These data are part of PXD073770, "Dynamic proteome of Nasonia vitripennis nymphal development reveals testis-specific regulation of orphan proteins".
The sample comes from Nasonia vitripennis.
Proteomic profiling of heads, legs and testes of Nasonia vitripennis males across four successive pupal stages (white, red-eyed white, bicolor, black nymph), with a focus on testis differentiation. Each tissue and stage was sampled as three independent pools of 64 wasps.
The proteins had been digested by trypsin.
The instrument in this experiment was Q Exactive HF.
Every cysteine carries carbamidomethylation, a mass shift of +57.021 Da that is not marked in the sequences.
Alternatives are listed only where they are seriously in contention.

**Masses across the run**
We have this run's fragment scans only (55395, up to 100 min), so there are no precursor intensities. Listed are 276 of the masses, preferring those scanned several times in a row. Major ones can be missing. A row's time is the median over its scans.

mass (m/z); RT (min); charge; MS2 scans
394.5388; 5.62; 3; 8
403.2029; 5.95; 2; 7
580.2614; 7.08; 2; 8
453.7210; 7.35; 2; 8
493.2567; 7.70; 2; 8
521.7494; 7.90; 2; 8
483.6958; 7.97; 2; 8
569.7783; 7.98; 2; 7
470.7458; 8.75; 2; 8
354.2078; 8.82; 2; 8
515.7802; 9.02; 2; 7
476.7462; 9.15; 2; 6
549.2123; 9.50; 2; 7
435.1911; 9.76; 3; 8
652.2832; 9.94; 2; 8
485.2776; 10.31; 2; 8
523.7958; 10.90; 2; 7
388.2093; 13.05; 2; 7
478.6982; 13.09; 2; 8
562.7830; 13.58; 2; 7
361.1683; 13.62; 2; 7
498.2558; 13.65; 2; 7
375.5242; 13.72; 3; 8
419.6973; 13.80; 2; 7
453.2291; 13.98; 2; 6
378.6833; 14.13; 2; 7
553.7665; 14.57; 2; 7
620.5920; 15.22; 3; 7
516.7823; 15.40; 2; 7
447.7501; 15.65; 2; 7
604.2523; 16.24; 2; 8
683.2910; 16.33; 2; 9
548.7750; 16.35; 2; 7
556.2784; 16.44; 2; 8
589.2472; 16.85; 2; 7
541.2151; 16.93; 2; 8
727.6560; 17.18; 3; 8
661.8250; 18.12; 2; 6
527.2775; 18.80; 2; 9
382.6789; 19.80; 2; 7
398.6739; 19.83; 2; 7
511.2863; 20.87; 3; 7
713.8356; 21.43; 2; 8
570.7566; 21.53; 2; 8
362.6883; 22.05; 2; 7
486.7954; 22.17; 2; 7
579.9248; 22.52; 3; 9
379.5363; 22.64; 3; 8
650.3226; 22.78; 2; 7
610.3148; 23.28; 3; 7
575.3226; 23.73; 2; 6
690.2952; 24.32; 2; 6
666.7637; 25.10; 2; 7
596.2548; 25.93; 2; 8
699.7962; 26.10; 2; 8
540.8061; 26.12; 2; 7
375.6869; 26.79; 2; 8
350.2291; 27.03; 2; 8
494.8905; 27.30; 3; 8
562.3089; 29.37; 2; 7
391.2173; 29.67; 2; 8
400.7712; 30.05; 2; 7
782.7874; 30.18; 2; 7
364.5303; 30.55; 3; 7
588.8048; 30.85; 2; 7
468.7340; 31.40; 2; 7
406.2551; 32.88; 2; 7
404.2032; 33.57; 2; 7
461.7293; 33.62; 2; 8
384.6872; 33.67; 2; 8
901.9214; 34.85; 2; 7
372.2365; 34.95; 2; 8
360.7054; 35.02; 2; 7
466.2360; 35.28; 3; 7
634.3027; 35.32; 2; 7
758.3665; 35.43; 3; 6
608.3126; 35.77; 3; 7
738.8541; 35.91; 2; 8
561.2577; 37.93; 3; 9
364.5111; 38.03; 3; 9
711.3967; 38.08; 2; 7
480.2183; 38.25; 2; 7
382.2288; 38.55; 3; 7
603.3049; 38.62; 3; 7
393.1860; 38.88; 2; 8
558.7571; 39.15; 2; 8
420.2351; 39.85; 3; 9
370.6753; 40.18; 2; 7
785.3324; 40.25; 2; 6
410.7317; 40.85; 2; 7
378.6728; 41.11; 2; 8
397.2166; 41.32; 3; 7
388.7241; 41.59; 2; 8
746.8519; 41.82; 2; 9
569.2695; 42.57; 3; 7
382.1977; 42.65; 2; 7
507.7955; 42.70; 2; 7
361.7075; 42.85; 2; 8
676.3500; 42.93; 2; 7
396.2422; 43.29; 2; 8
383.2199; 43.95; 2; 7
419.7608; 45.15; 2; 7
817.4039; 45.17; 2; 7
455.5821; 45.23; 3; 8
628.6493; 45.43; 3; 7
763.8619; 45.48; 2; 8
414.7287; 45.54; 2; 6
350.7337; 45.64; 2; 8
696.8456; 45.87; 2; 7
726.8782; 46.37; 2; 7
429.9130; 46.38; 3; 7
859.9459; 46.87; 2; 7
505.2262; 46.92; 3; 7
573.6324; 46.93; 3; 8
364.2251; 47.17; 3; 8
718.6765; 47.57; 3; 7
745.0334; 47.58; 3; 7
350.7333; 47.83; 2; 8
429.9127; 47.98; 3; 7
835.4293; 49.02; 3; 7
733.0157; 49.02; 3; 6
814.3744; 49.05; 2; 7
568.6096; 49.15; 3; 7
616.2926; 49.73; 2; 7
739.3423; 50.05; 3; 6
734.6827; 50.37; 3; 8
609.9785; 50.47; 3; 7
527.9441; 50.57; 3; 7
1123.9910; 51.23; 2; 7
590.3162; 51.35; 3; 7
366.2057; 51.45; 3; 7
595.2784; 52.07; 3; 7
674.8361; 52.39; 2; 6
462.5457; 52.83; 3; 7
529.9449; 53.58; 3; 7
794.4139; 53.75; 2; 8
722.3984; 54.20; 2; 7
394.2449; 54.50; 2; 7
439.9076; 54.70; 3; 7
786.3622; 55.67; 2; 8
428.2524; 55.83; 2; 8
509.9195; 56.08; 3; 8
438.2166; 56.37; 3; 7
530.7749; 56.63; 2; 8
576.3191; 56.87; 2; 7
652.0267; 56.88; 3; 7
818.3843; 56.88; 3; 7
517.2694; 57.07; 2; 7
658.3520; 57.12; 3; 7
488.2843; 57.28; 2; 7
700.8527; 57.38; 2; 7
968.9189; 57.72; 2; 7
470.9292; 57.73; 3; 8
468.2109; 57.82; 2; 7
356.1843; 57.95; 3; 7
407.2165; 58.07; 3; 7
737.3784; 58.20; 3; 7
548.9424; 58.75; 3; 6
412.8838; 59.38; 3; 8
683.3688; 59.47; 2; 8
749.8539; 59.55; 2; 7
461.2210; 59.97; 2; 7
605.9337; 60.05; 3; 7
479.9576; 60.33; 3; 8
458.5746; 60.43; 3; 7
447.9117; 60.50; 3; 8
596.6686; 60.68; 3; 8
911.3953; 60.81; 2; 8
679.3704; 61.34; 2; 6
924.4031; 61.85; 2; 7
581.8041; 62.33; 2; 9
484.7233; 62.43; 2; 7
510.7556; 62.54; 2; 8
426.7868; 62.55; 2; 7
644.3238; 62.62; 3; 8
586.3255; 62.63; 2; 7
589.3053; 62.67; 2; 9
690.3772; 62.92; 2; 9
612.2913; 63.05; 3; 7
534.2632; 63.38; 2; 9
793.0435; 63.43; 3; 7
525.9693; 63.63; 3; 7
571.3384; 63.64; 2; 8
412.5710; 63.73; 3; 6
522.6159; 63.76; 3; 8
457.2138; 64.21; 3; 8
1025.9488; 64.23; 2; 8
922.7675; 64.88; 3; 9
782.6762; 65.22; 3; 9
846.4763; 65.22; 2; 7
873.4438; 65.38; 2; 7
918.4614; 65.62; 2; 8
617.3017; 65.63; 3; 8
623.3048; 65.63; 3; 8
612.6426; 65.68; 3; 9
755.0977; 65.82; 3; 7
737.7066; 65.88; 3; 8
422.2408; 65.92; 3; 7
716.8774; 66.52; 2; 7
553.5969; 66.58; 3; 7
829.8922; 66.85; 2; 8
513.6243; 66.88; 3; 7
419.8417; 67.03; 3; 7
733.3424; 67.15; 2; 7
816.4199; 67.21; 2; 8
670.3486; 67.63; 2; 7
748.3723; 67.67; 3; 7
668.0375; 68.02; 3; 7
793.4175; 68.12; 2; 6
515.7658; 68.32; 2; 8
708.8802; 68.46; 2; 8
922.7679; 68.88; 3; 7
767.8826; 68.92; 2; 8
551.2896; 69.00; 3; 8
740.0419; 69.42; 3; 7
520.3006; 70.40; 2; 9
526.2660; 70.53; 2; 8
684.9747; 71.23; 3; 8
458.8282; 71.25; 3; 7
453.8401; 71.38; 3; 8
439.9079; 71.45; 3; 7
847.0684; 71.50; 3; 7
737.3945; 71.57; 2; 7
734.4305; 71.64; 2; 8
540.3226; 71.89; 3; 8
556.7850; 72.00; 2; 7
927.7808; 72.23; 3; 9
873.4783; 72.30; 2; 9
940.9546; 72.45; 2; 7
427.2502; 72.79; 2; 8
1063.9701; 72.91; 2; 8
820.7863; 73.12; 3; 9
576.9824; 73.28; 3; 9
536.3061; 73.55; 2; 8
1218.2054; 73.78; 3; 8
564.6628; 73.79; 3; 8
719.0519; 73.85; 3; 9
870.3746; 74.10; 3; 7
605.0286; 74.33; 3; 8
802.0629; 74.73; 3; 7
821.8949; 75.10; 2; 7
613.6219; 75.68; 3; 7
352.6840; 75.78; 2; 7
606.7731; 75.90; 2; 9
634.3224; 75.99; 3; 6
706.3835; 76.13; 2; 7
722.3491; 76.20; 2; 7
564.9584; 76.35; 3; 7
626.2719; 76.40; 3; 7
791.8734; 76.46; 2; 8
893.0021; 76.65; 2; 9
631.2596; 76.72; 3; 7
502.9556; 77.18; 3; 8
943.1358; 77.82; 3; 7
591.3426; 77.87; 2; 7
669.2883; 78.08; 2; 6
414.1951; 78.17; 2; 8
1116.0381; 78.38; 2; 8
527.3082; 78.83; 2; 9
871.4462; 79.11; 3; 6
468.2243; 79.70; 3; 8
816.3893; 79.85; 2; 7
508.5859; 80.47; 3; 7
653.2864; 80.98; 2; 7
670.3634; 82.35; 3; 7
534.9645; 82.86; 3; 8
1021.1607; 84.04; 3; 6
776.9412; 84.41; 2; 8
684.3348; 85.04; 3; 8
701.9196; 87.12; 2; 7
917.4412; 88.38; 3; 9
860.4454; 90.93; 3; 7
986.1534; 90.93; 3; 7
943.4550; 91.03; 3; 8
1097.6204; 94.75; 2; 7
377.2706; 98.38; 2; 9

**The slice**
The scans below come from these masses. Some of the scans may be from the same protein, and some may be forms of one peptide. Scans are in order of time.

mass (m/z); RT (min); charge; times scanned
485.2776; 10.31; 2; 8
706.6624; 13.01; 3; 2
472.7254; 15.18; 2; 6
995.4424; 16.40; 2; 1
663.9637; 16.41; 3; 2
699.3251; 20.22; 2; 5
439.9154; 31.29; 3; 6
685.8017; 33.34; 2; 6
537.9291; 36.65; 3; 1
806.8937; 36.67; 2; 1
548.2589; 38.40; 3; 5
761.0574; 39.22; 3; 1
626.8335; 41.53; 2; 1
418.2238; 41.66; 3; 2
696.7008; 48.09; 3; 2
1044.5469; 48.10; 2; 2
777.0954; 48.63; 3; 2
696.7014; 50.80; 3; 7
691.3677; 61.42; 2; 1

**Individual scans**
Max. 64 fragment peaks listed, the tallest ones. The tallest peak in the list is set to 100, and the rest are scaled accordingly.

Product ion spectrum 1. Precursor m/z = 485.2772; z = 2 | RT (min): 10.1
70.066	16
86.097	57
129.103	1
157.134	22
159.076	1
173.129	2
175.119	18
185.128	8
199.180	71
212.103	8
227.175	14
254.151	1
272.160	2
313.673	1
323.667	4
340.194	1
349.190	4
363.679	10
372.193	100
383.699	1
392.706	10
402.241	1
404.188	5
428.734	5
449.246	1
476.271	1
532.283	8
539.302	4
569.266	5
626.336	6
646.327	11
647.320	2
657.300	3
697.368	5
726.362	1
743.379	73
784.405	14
Ranking:
#1 IIPNKNDR: high
Source protein: Heat shock protein 83 (A0A7M7J988)
Peak annotations:
372.193,y6^2
743.379,y6
199.180,a2
86.097,L/I immonium
175.119,y1
70.066,P immonium
227.175,b2
646.327,y5
363.679,y6-17^2
212.103,internal-PN
532.283,y4
428.734,y7^2
404.188,y3
569.266,internal-PNKND
323.667,y5^2
476.271,parent-18^2

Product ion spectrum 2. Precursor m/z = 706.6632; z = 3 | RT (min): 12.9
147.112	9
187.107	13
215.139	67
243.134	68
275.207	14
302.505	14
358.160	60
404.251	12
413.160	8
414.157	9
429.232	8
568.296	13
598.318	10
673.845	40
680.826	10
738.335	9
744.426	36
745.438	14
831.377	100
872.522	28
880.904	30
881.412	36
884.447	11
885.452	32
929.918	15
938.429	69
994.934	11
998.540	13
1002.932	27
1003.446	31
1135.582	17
Ranking:
#1 IEDVGEDEDEDKPKDEKK: high
Source protein: Heat shock protein 83 (A0A7M7J988)
Peak annotations:
831.377,y14^2
938.429,y16^2
243.134,b2
215.139,a2
358.160,b3
881.412,y15^2 M+1
744.426,y6
880.904,y15^2
872.522,y7
1002.932,y17^2
929.918,y16-17^2
275.207,y2
404.251,y3
598.318,internal-PKDEK
680.826,y11^2
738.335,y12^2
147.112,y1

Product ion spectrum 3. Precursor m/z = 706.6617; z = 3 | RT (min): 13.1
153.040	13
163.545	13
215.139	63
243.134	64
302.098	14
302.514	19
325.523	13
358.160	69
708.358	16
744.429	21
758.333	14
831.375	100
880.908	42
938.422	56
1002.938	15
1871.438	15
The same precursor as scan 2 and at about the same time. Shared peaks include scan 2's b2, b3, y6, y14^2, y15^2, y16^2 and y17^2.
Ranking:
#1 IEDVGEDEDEDKPKDEKK: fairly high
Source protein: Heat shock protein 83 (A0A7M7J988)
Peak annotations:
831.375,y14^2
358.160,b3
243.134,b2
215.139,a2
938.422,y16^2
880.908,y15^2
744.429,y6
1002.938,y17^2
302.098,internal-GED

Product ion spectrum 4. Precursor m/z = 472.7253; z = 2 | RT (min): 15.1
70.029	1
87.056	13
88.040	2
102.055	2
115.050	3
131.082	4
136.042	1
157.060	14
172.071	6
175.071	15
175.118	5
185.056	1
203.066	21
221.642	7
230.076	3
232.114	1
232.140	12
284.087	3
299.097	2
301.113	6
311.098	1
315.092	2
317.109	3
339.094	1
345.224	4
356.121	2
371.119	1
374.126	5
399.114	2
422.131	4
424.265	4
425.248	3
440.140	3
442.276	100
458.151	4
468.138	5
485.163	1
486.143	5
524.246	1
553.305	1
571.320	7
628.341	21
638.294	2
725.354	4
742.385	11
Ranking:
#1 SDNGEPIGR: high
Source protein: Heat shock protein 83 (A0A7M7J988)
Peak annotations:
442.276,y4
628.341,y6
203.066,b2
175.071,a2
87.056,N immonium
232.140,y2
742.385,y7
571.320,y5
221.642,y4^2
301.113,internal-NGE
172.071,internal-NG
374.126,b4
486.143,b5-17
175.118,y1
725.354,y7-17
345.224,y3
424.265,y4-18
230.076,internal-DN
317.109,b3
425.248,y4-17
299.097,b3-18
356.121,b4-18
102.055,E immonium
88.040,D immonium
553.305,y5-18
185.056,b2-18
485.163,b5-18

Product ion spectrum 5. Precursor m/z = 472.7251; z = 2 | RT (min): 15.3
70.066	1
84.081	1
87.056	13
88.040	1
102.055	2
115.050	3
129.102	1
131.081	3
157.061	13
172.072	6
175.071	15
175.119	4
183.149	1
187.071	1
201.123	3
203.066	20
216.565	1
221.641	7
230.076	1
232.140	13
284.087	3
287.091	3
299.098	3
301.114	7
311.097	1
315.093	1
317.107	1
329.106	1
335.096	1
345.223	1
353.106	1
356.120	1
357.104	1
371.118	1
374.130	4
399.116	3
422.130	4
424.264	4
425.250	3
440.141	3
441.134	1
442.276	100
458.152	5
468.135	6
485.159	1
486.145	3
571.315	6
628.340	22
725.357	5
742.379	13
Same precursor as scan 4 and at about the same time. The peaks in common include that scan's y1, y2, y3, y4, y4^2, y5, y6 and y7.
Ranking:
#1 SDNGEPIGR: high
Source protein: Heat shock protein 83 (A0A7M7J988)
Peak annotations:
442.276,y4
628.340,y6
203.066,b2
175.071,a2
742.379,y7
232.140,y2
87.056,N immonium
221.641,y4^2
301.114,internal-NGE
172.072,internal-NG
571.315,y5
725.357,y7-17
175.119,y1
424.264,y4-18
374.130,b4
486.145,b5-17
299.098,b3-18
425.250,y4-17
102.055,E immonium
230.076,internal-DN
356.120,b4-18
88.040,D immonium
70.066,P immonium
345.223,y3
485.159,b5-18
317.107,b3
187.071,internal-GE
357.104,b4-17

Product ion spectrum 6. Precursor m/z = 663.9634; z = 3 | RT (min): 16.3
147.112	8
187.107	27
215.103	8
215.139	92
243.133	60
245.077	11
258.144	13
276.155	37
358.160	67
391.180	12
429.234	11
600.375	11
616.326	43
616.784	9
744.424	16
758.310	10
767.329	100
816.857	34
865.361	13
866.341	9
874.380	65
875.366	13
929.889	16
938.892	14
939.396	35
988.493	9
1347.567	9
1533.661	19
Compared with scan 3, the neutral mass is about 128.09 Da lighter. Recurring here: that scan's b2 and b3. Shifted by that mass, divided by the ion's charge: scan 3's y6 to 616.326 (y5 here), y14^2 to 767.329 (y13^2 here), y15^2 to 816.857 (y14^2 here), y16^2 to 874.380 (y15^2 here), y17^2 to 938.892 (y16^2 here).
Ranking:
#1 IEDVGEDEDEDKPKDEK: high
Source protein: Heat shock protein 83 (A0A7M7J988)
Peak annotations:
767.329,y13^2
215.139,a2
358.160,b3
874.380,y15^2
243.133,b2
616.326,y5
276.155,y2
816.857,y14^2
187.107,internal-DV-28
1533.661,y13
744.424,y6
929.889,y16-18^2
938.892,y16^2
865.361,y15-18^2
258.144,y2-18
391.180,y3
245.077,internal-ED
758.310,b7
616.784,y10^2
988.493,y8
1347.567,y11
215.103,internal-DV
147.112,y1

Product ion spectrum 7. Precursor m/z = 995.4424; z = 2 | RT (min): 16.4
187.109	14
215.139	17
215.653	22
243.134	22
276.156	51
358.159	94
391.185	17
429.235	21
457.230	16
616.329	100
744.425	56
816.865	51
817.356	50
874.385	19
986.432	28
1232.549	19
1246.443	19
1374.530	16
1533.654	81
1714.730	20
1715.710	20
Same neutral mass as scan 6, in a different charge state and at about the same time. Shared peaks include that scan's b3, y2, y3, y5, y6, y13, y14^2 and y15^2.
Ranking:
#1 IEDVGEDEDEDKPKDEK: high
Source protein: Heat shock protein 83 (A0A7M7J988)
Peak annotations:
616.329,y5
358.159,b3
1533.654,y13
744.425,y6
276.156,y2
816.865,y14^2
986.432,parent-18^2
243.134,b2
429.235,a4
1714.730,b15
874.385,y15^2
1232.549,y10
215.139,a2
391.185,y3
457.230,b4

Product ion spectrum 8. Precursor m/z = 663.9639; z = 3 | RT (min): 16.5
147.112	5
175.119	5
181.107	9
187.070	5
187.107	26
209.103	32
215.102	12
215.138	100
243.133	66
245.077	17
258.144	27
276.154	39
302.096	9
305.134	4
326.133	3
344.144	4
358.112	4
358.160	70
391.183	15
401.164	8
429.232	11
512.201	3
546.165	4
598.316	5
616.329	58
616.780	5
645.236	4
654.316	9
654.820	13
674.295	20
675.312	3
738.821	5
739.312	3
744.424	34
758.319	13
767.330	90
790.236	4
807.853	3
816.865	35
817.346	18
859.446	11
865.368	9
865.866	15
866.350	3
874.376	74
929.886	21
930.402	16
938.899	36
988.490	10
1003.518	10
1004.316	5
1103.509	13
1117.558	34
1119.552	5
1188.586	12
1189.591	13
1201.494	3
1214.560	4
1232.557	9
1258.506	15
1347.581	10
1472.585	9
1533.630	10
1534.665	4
The same neutral mass as scan 7, in a different charge state and at about the same time. Shared peaks include that scan's b3, y2, y3, y5, y6, y10, y14^2 and y15^2.
Ranking:
#1 IEDVGEDEDEDKPKDEK: high
Source protein: Heat shock protein 83 (A0A7M7J988)
Peak annotations:
215.138,a2
767.330,y13^2
874.376,y15^2
358.160,b3
243.133,b2
616.329,y5
276.154,y2
938.899,y16^2
816.865,y14^2
744.424,y6
258.144,y2-18
187.107,internal-DV-28
929.886,y16-18^2
674.295,y11^2
245.077,internal-ED
391.183,y3
865.866,y15-17^2
1103.509,y9
758.319,b7
215.102,internal-DV
859.446,y7
988.490,y8
1347.581,y11
865.368,y15-18^2
1232.557,y10
302.096,internal-GED
401.164,internal-EDVG
187.070,internal-GE
147.112,y1
598.316,y5-18
616.780,y10^2
738.821,y12^2
344.144,internal-EDV
1214.560,y10-18
807.853,y14-18^2
326.133,internal-EDV-18

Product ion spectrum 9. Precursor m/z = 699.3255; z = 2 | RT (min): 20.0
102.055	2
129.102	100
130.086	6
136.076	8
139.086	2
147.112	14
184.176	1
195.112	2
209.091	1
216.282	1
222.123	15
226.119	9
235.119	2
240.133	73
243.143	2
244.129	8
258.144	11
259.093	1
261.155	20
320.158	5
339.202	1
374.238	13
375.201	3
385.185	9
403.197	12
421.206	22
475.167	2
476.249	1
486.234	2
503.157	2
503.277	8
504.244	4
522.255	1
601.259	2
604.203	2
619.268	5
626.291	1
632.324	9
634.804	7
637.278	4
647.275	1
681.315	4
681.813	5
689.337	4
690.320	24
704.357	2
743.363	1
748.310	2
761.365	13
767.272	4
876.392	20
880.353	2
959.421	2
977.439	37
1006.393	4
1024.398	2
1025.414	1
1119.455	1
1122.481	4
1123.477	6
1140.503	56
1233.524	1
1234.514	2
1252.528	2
Ranking:
#1 EKYTDEEELNK: high
Source protein: Heat shock protein 83 (A0A7M7J988)
Peak annotations:
129.102,y1-18
240.133,b2-18
1140.503,y9
977.439,y8
690.320,parent-18^2
421.206,b3
876.392,y7
261.155,y2
147.112,y1
761.365,y6
374.238,y3
403.197,b3-18
258.144,b2
632.324,y5
244.129,y2-17
136.076,Y immonium
503.277,y4
634.804,y10^2
130.086,y1-17
1123.477,y9-17
619.268,b5-18
504.244,b4-18
637.278,b5
1006.393,b8-18
1234.514,b10-17
1024.398,b8
503.157,internal-DEEE
102.055,a1
959.421,y8-18
475.167,internal-TDEE
748.310,b6-18
243.143,y2-18
259.093,internal-EE
626.291,y10-17^2
522.255,b4
1233.524,b10-18

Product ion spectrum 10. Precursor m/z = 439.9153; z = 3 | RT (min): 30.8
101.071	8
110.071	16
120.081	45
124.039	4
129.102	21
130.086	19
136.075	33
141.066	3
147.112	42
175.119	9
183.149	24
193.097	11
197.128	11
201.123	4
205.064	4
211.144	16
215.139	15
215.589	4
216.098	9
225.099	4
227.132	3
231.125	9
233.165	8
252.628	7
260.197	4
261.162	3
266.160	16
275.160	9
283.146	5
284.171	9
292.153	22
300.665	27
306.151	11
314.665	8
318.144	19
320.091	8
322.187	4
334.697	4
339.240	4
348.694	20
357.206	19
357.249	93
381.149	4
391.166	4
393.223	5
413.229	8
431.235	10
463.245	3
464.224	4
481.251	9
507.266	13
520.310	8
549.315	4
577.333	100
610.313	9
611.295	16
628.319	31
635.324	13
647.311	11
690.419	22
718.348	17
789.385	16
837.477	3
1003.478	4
Ranking:
#1 KHSQFIGYPIK: high
Source protein: Heat shock protein 83 (A0A7M7J988)
Peak annotations:
577.333,y5
357.249,y3
120.081,F immonium
147.112,y1
136.075,Y immonium
628.319,b5
183.149,internal-PI-28
690.419,y6
129.102,y1-18
130.086,y1-17
318.144,internal-GYP
211.144,internal-PI
611.295,b5-17
266.160,b2
110.071,H immonium
306.151,b5-17^2
481.251,b4
216.098,internal-SQ
610.313,b5-18
233.165,internal-FI-28
314.665,b5^2
101.071,Q immonium
520.310,y4
260.197,y2
464.224,b4-17
225.099,internal-HS
339.240,y3-18
837.477,y7
463.245,b4-18
261.162,internal-FI
Probably mixed in: IGM[Oxidation]DVAASEFHK (3+), giving y2 284.171, y5 647.311, y6 718.348, y7 789.385, y9 1003.478

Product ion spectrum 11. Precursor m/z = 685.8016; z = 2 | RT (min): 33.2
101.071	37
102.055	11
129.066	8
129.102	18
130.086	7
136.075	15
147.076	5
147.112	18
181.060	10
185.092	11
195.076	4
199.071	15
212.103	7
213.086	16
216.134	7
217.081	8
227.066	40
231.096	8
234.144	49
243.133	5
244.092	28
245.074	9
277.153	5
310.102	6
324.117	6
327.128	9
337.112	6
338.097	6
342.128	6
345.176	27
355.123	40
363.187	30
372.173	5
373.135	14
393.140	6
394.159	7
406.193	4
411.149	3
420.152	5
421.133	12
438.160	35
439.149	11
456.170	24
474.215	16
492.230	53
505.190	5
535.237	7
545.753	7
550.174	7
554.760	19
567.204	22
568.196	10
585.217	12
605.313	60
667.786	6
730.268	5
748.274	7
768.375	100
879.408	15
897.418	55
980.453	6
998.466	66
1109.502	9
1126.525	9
Ranking:
#1 EDQTEYLEESK: high
Source protein: Heat shock protein 83 (A0A7M7J988)
Peak annotations:
768.375,y6
998.466,y8
605.313,y5
897.418,y7
492.230,y4
234.144,y2
227.066,b2-18
355.123,b3-18
101.071,Q immonium
363.187,y3
244.092,internal-DQ
345.176,y3-18
456.170,b4-18
554.760,y9-18^2
129.102,y1-18
147.112,y1
474.215,y4-18
213.086,internal-TE-18
879.408,y7-18
136.075,Y immonium
373.135,b3
585.217,b5-18
102.055,a1
1109.502,y9-17
1126.525,y9
245.074,b2
217.081,a2
231.096,internal-TE
216.134,y2-18
130.086,y1-17
535.237,internal-EYLE
748.274,b6-18
394.159,internal-TEY
980.453,y8-18
243.133,internal-LE
277.153,internal-YL
372.173,internal-LEE
406.193,internal-EYL

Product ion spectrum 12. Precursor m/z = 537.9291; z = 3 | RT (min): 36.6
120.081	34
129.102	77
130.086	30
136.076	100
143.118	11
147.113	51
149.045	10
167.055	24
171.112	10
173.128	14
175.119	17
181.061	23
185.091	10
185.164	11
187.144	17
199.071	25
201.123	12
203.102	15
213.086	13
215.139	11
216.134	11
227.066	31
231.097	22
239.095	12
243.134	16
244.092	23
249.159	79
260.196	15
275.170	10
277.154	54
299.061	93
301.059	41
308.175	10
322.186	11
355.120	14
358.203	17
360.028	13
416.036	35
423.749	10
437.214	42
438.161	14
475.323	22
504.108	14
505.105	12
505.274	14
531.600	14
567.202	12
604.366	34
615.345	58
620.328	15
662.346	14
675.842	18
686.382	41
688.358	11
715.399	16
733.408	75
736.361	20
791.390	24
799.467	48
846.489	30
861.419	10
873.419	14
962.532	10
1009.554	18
Compared with scan 11, the neutral mass is about 241.18 Da heavier. The peaks in common include scan 11's y1. Shifted by that mass: scan 11's y2 to 475.323 (y4 here), y3 to 604.366 (y5 here), y4 to 733.408 (y6 here), y5 to 846.489 (y7 here), y6 to 1009.554 (y8 here).
Ranking:
#1 EDQTEYLEESKIK: high
Source protein: Heat shock protein 83 (A0A7M7J988)
Peak annotations:
136.076,Y immonium
129.102,y1-18
733.408,y6
147.113,y1
604.366,y5
227.066,b2-18
130.086,y1-17
846.489,y7
475.323,y4
675.842,y11-17^2
1009.554,y8
358.203,y6-18^2
715.399,y6-18
260.196,y2
620.328,y10^2
355.120,b3-18
423.749,y7^2

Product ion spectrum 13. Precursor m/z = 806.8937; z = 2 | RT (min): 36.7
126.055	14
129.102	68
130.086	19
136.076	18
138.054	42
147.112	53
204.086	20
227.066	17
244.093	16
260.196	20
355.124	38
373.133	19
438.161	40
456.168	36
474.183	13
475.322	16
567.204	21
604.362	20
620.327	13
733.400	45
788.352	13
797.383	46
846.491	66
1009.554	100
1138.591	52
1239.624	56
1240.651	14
Ranking:
#1 EDQTEYLEESKIK via the M+1 peak: high
Source protein: Heat shock protein 83 (A0A7M7J988)
Peak annotations:
1009.554,y8
129.102,y1-18
846.491,y7
1239.624,y10
147.112,y1
1138.591,y9
797.383,parent-18^2
733.400,y6
355.124,b3-18
456.168,b4-18
260.196,y2
604.362,y5
130.086,y1-17
373.133,b3
136.076,Y immonium
227.066,b2-18
475.322,y4
244.093,internal-DQ
620.327,y10^2
474.183,b4

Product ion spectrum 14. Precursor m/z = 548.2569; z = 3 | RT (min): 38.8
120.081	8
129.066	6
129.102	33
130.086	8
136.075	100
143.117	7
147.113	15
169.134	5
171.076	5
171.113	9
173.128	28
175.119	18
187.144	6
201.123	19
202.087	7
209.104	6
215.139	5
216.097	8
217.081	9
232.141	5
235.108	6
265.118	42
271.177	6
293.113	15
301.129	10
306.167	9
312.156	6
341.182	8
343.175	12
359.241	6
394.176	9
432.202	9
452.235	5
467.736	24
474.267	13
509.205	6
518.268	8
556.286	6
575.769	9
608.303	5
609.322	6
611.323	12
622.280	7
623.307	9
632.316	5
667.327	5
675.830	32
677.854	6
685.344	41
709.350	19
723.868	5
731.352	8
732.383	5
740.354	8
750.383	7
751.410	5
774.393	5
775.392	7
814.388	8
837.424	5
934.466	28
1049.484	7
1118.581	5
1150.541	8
Ranking:
#1 YESLTDPSKLDSCK: high
Source protein: Heat shock protein 83 (A0A7M7J988)
Peak annotations:
136.075,Y immonium
265.118,a2
129.102,y1-18
675.830,y12^2
173.128,internal-SL-28
934.466,y8
467.736,y8^2
201.123,internal-SL
293.113,b2
147.113,y1
217.081,internal-ES
394.176,y3
575.769,y10^2
623.307,y11-18^2
731.352,y13-18^2
1150.541,y10
130.086,y1-17
740.354,y13^2
622.280,y5
1049.484,y9
750.383,y6
509.205,y4
187.144,internal-LT-28
632.316,y11^2
837.424,y7
667.327,y12-17^2
215.139,internal-LT
Probably mixed in: TNAHVETLYHDIAR (3+), giving y1 175.119, b2 216.097, y3 359.241, y4 474.267, y5 611.323, y6 774.393

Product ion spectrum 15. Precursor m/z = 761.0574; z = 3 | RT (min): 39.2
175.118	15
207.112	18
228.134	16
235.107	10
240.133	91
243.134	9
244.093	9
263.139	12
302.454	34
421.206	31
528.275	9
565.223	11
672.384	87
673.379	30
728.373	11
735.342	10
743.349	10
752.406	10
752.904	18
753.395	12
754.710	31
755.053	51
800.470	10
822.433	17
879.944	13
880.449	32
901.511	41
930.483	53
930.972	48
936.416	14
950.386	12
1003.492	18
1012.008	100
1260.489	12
Ranking:
#1 EKYTDEEELNKTKPIWTR via the M+1 peak: fairly high
Source protein: Heat shock protein 83 (A0A7M7J988)
Peak annotations:
1012.008,y16^2
240.133,b2-18
672.384,y5
930.483,y15^2
755.053,parent-17^3
901.511,y7
880.449,y14^2 M+1
754.710,parent-18^3
421.206,b3
1003.492,y16-17^2
822.433,y13^2
228.134,internal-LN
175.118,y1
879.944,y14^2
800.470,y6
243.134,internal-EL

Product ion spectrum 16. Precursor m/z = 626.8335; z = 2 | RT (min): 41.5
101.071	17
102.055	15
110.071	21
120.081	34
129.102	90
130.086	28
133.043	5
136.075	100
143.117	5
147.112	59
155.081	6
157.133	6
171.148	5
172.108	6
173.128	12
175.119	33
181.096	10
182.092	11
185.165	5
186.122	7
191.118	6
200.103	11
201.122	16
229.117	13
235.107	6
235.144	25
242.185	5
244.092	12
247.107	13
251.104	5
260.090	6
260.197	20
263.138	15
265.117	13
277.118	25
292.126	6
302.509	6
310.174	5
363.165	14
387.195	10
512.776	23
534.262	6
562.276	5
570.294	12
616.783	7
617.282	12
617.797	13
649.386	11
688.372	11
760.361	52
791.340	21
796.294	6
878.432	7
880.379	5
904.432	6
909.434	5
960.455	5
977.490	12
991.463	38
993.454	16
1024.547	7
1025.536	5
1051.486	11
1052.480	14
Ranking:
#1 LDSCKELFIK: high
Source protein: Heat shock protein 83 (A0A7M7J988)
Peak annotations:
129.102,y1-18
147.112,y1
120.081,F immonium
130.086,y1-17
512.776,y8^2
260.197,y2
201.122,a2
993.454,b8
102.055,E immonium
229.117,b2
570.294,y9^2
649.386,y5
1024.547,y8
242.185,y2-18
133.043,C(cam) immonium
Probably mixed in: QAYQPEFPDR (2+), giving y1 175.119, b2 200.103, b3 363.165, y3 387.195, y4 534.262, y6 760.361, y8 1051.486

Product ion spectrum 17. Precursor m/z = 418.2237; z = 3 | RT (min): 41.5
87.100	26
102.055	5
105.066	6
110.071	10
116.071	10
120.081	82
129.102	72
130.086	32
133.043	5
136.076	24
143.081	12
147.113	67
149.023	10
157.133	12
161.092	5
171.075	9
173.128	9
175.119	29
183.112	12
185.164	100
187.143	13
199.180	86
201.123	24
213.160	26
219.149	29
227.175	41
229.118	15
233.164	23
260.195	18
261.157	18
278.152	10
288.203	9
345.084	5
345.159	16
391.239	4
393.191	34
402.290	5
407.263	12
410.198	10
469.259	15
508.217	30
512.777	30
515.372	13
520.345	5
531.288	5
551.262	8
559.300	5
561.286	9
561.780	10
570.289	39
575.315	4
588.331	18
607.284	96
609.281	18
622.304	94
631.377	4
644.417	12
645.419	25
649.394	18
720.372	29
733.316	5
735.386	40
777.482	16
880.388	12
The same neutral mass as scan 16, in a different charge state and at about the same time. The peaks in common include scan 16's b2, y1, y2, y5, y8^2 and y9^2.
Ranking:
#1 LDSCKELFIK: high
Source protein: Heat shock protein 83 (A0A7M7J988)
Peak annotations:
120.081,F immonium
129.102,y1-18
147.113,y1
570.289,y9^2
130.086,y1-17
512.777,y8^2
201.123,a2
649.394,y5
260.195,y2
777.482,y6
229.118,b2
469.259,y7^2
407.263,y3
561.780,y9-17^2
561.286,y9-18^2
733.316,b6
102.055,E immonium
520.345,y4
133.043,C(cam) immonium
631.377,y5-18

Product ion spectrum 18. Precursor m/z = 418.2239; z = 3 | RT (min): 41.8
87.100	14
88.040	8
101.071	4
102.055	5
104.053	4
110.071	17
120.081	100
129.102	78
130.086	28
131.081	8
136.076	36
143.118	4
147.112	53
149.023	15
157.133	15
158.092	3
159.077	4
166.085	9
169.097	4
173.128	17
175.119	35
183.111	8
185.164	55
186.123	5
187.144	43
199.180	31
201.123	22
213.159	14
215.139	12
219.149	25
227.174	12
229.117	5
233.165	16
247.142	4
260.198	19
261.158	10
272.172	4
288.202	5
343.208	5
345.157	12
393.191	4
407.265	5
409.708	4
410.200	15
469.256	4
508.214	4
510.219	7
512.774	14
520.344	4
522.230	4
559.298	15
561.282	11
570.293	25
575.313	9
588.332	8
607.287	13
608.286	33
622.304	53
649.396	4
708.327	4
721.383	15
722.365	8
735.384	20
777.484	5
The same precursor as scan 17 and at about the same time. Recurring here: scan 17's y2, y3, y4, y5, y6, y7^2, y8^2 and y9^2.
Ranking:
#1 LDSCKELFIK: high
Source protein: Heat shock protein 83 (A0A7M7J988)
Peak annotations:
120.081,F immonium
129.102,y1-18
147.112,y1
130.086,y1-17
570.293,y9^2
201.123,a2
260.198,y2
512.774,y8^2
561.282,y9-18^2
88.040,D immonium
102.055,E immonium
229.117,b2
407.265,y3
777.484,y6
520.344,y4
649.396,y5
469.256,y7^2

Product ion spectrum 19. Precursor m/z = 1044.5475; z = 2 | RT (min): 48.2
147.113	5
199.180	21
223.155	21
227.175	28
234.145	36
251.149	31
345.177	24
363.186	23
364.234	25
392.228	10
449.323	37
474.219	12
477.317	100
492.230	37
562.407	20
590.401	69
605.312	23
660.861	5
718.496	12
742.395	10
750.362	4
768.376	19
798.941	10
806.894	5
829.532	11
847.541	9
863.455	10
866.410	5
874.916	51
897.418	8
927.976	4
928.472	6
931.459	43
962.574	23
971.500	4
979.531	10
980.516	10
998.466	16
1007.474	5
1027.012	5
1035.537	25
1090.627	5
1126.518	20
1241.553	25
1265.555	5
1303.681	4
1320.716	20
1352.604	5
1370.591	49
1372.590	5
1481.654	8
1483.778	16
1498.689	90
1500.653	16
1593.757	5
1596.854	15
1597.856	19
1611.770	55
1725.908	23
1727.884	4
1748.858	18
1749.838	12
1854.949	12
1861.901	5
Compared with scan 11, the neutral mass is about 717.49 Da heavier. The peaks in common include scan 11's y2, y3, y4, y5, y6, y7, y8 and y9. Moved by the same mass: scan 11's b2 to 962.574 (b8 here), b3 to 1090.627 (b9 here).
Ranking:
#1 IILHIKEDQTEYLEESK: high
Source protein: Heat shock protein 83 (A0A7M7J988)
Peak annotations:
477.317,b4
1498.689,y12
590.401,b5
1611.770,y13
874.916,y14^2
1370.591,y11
931.459,y15^2
492.230,y4
449.323,a4
234.145,y2
251.149,internal-LH
227.175,b2
1241.553,y10
1035.537,parent-18^2
364.234,internal-ILH
345.177,y3-18
363.186,y3
1725.908,b14
962.574,b8
605.312,y5
223.155,internal-LH-28
199.180,a2
562.407,a5
1320.716,b11
1126.518,y9
1597.856,b13 M+1
768.376,y6
1483.778,b12
998.466,y8
1596.854,b13
718.496,b6
1854.949,b15
474.219,y4-18
829.532,b7-18
863.455,b14^2
742.395,b12^2
798.941,b13^2
847.541,b7
897.418,y7
1481.654,y12-17
928.472,b15^2 M+1
1090.627,b9
660.861,b11^2
1861.901,y15
866.410,y14-17^2
147.113,y1
1593.757,y13-18
927.976,b15^2
750.362,y6-18
971.500,b16^2
1303.681,b11-17

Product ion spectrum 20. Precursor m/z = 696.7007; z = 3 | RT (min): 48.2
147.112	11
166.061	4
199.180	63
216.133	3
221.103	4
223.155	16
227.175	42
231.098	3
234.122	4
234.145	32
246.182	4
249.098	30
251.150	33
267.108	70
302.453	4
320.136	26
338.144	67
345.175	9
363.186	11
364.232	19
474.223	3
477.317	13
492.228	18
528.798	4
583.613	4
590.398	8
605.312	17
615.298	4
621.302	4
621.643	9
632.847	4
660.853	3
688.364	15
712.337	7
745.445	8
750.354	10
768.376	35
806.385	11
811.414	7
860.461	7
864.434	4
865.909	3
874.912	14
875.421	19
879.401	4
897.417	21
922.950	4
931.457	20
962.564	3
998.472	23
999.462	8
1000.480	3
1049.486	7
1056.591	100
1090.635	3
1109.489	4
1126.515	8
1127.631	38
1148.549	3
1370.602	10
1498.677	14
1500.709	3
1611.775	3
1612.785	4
The same neutral mass as scan 19, in a different charge state and at about the same time. Shared peaks include scan 19's y7, y8, y9, y11, y12, y13, y14^2 and y15^2.
Ranking:
#1 IILHIKEDQTEYLEESK: high
Source protein: Heat shock protein 83 (A0A7M7J988)
Peak annotations:
199.180,a2
227.175,b2
768.376,y6
251.150,internal-LH
234.145,y2
998.472,y8
897.417,y7
931.457,y15^2
875.421,y14^2 M+1
364.232,internal-ILH
492.228,y4
605.312,y5
223.155,internal-LH-28
1498.677,y12
874.912,y14^2
477.317,b4
806.385,y13^2
363.186,y3
147.112,y1
1370.602,y11
750.354,y6-18
345.175,y3-18
1126.515,y9
590.398,b5
922.950,y15-17^2
1109.489,y9-17
1612.785,y13 M+1
879.401,y7-18
583.613,y14^3
216.133,y2-18
231.098,internal-TE
865.909,y14-18^2
1611.775,y13
1090.635,b9
660.853,b11^2
962.564,b8
474.223,y4-18

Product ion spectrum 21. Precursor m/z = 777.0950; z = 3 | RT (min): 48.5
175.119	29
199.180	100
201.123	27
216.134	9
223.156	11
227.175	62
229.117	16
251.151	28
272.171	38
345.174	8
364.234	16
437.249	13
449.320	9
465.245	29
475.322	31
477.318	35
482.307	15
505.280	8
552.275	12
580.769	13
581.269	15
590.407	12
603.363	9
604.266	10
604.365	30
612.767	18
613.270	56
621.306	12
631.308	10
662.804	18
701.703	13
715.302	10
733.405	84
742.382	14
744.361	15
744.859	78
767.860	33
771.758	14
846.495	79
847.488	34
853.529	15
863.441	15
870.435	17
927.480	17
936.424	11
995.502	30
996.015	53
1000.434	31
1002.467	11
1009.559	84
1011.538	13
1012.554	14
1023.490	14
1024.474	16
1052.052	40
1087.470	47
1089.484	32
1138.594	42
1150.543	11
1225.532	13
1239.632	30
Compared with scan 19, this peptide measures about 241.18 Da heavier. Shared peaks include that scan's b2, b4, b5, b12^2 and b14^2. Shifted by that mass: scan 19's y2 to 475.322 (y4 here), y3 to 604.365 (y5 here), y4 to 733.405 (y6 here), y5 to 846.495 (y7 here), y6 to 1009.559 (y8 here).
Ranking:
#1 IILHIKEDQTEYLEESKIK: high
Source protein: Heat shock protein 83 (A0A7M7J988)
Peak annotations:
199.180,a2
733.405,y6
1009.559,y8
846.495,y7
227.175,b2
1138.594,y9
1052.052,y17^2
477.318,b4
475.322,y4
604.365,y5
995.502,y16^2
1239.632,y10
251.151,internal-LH
870.435,y14^2
364.234,internal-ILH
863.441,b14^2
742.382,b12^2
701.703,y17^3
590.407,b5
223.156,internal-LH-28
449.320,a4
216.134,internal-SK
505.280,y8^2
345.174,internal-ESK
Probably mixed in: DIVHSGLDYTM[Oxidation]ER (2+), giving y1 175.119, b2 229.117, b4 465.245, b5 552.275, y5 715.302, y8 1000.434, y9 1087.470

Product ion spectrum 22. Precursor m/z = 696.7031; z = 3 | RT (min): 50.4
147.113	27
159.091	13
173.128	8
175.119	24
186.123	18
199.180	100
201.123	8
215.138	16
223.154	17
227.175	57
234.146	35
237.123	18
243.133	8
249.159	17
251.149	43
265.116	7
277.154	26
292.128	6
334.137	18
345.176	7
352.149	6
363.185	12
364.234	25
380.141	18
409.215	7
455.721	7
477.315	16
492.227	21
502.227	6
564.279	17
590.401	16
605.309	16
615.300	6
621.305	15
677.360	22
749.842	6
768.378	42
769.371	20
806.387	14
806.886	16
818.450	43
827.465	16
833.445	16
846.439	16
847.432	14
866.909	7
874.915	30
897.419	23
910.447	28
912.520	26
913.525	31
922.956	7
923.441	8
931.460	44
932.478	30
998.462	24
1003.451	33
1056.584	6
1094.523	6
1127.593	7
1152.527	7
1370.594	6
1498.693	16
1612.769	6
Same neutral mass as scan 19, in a different charge state, but 2 min later. Shared peaks include scan 19's y5, y6, y7, y8, y11, y12, y14^2 and y15^2.
Ranking:
#1 IILHIKEDQTEYLEESK: high
Source protein: Heat shock protein 83 (A0A7M7J988)
Peak annotations:
199.180,a2
227.175,b2
931.460,y15^2
251.149,internal-LH
768.378,y6
234.146,y2
874.915,y14^2
147.113,y1
277.154,internal-YL
364.234,internal-ILH
998.462,y8
897.419,y7
492.227,y4
249.159,internal-YL-28
223.154,internal-LH-28
605.309,y5
477.315,b4
1498.693,y12
806.886,y13^2 M+1
590.401,b5
215.138,internal-LE-28
621.305,y15^3
806.387,y13^2
363.185,y3
243.133,internal-LE
922.956,y15-17^2
345.176,y3-18
1370.594,y11
749.842,y12^2

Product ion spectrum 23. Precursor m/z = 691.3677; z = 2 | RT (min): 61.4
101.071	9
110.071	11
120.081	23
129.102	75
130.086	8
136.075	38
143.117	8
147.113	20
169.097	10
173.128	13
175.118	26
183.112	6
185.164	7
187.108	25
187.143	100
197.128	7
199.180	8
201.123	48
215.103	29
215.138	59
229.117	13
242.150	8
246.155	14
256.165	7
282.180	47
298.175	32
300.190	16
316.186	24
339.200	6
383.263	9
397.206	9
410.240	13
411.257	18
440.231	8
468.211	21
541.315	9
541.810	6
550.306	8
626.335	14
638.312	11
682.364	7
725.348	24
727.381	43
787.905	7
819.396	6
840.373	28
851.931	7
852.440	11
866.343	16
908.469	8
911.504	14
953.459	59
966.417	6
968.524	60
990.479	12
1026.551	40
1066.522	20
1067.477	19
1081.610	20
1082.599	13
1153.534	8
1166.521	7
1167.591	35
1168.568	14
Ranking:
#1 TLTIIDSGIGM[Dioxidation]TK: fairly high
Source protein: Heat shock protein 83 (A0A7M7J988)
Peak annotations:
187.143,a2
129.102,y1-18
215.138,b2
953.459,y9
1167.591,y11
298.175,b3-18
840.373,y8
725.348,y7
316.186,b3
468.211,y4
147.113,y1
411.257,b4-18
638.312,y6
130.086,y1-17
197.128,b2-18
682.364,parent-18^2

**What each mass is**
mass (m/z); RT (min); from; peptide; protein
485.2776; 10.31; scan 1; IIPNKNDR; Heat shock protein 83 (A0A7M7J988)
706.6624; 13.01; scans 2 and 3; IEDVGEDEDEDKPKDEKK; Heat shock protein 83 (A0A7M7J988)
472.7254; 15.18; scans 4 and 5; SDNGEPIGR; Heat shock protein 83 (A0A7M7J988)
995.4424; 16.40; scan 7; IEDVGEDEDEDKPKDEK; Heat shock protein 83 (A0A7M7J988)
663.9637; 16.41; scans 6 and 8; IEDVGEDEDEDKPKDEK; Heat shock protein 83 (A0A7M7J988)
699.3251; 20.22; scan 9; EKYTDEEELNK; Heat shock protein 83 (A0A7M7J988)
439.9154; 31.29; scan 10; KHSQFIGYPIK; Heat shock protein 83 (A0A7M7J988)
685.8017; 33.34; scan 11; EDQTEYLEESK; Heat shock protein 83 (A0A7M7J988)
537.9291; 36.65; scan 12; EDQTEYLEESKIK; Heat shock protein 83 (A0A7M7J988)
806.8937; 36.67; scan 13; EDQTEYLEESKIK via the M+1 peak; Heat shock protein 83 (A0A7M7J988)
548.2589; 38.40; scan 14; YESLTDPSKLDSCK; Heat shock protein 83 (A0A7M7J988)
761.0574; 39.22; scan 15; EKYTDEEELNKTKPIWTR via the M+1 peak; Heat shock protein 83 (A0A7M7J988)
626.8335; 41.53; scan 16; LDSCKELFIK; Heat shock protein 83 (A0A7M7J988)
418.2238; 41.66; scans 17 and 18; LDSCKELFIK; Heat shock protein 83 (A0A7M7J988)
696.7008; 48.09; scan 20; IILHIKEDQTEYLEESK; Heat shock protein 83 (A0A7M7J988)
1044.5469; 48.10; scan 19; IILHIKEDQTEYLEESK; Heat shock protein 83 (A0A7M7J988)
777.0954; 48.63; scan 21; IILHIKEDQTEYLEESKIK; Heat shock protein 83 (A0A7M7J988)
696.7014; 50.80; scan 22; IILHIKEDQTEYLEESK; Heat shock protein 83 (A0A7M7J988)
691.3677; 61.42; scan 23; TLTIIDSGIGM[Dioxidation]TK; Heat shock protein 83 (A0A7M7J988)

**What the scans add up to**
- Scans 1, 2, 3, 4, 5, 6, 7, 8, 9, 10, 11, 12, 13, 14, 15, 16, 17, 18, 19, 20, 21, 22 and 23: 14 peptides of Heat shock protein 83 (A0A7M7J988). These scans cover residues 57-96, 170-178, 182-200, 205-215, 247-264 and 272-289 of its 721 residues.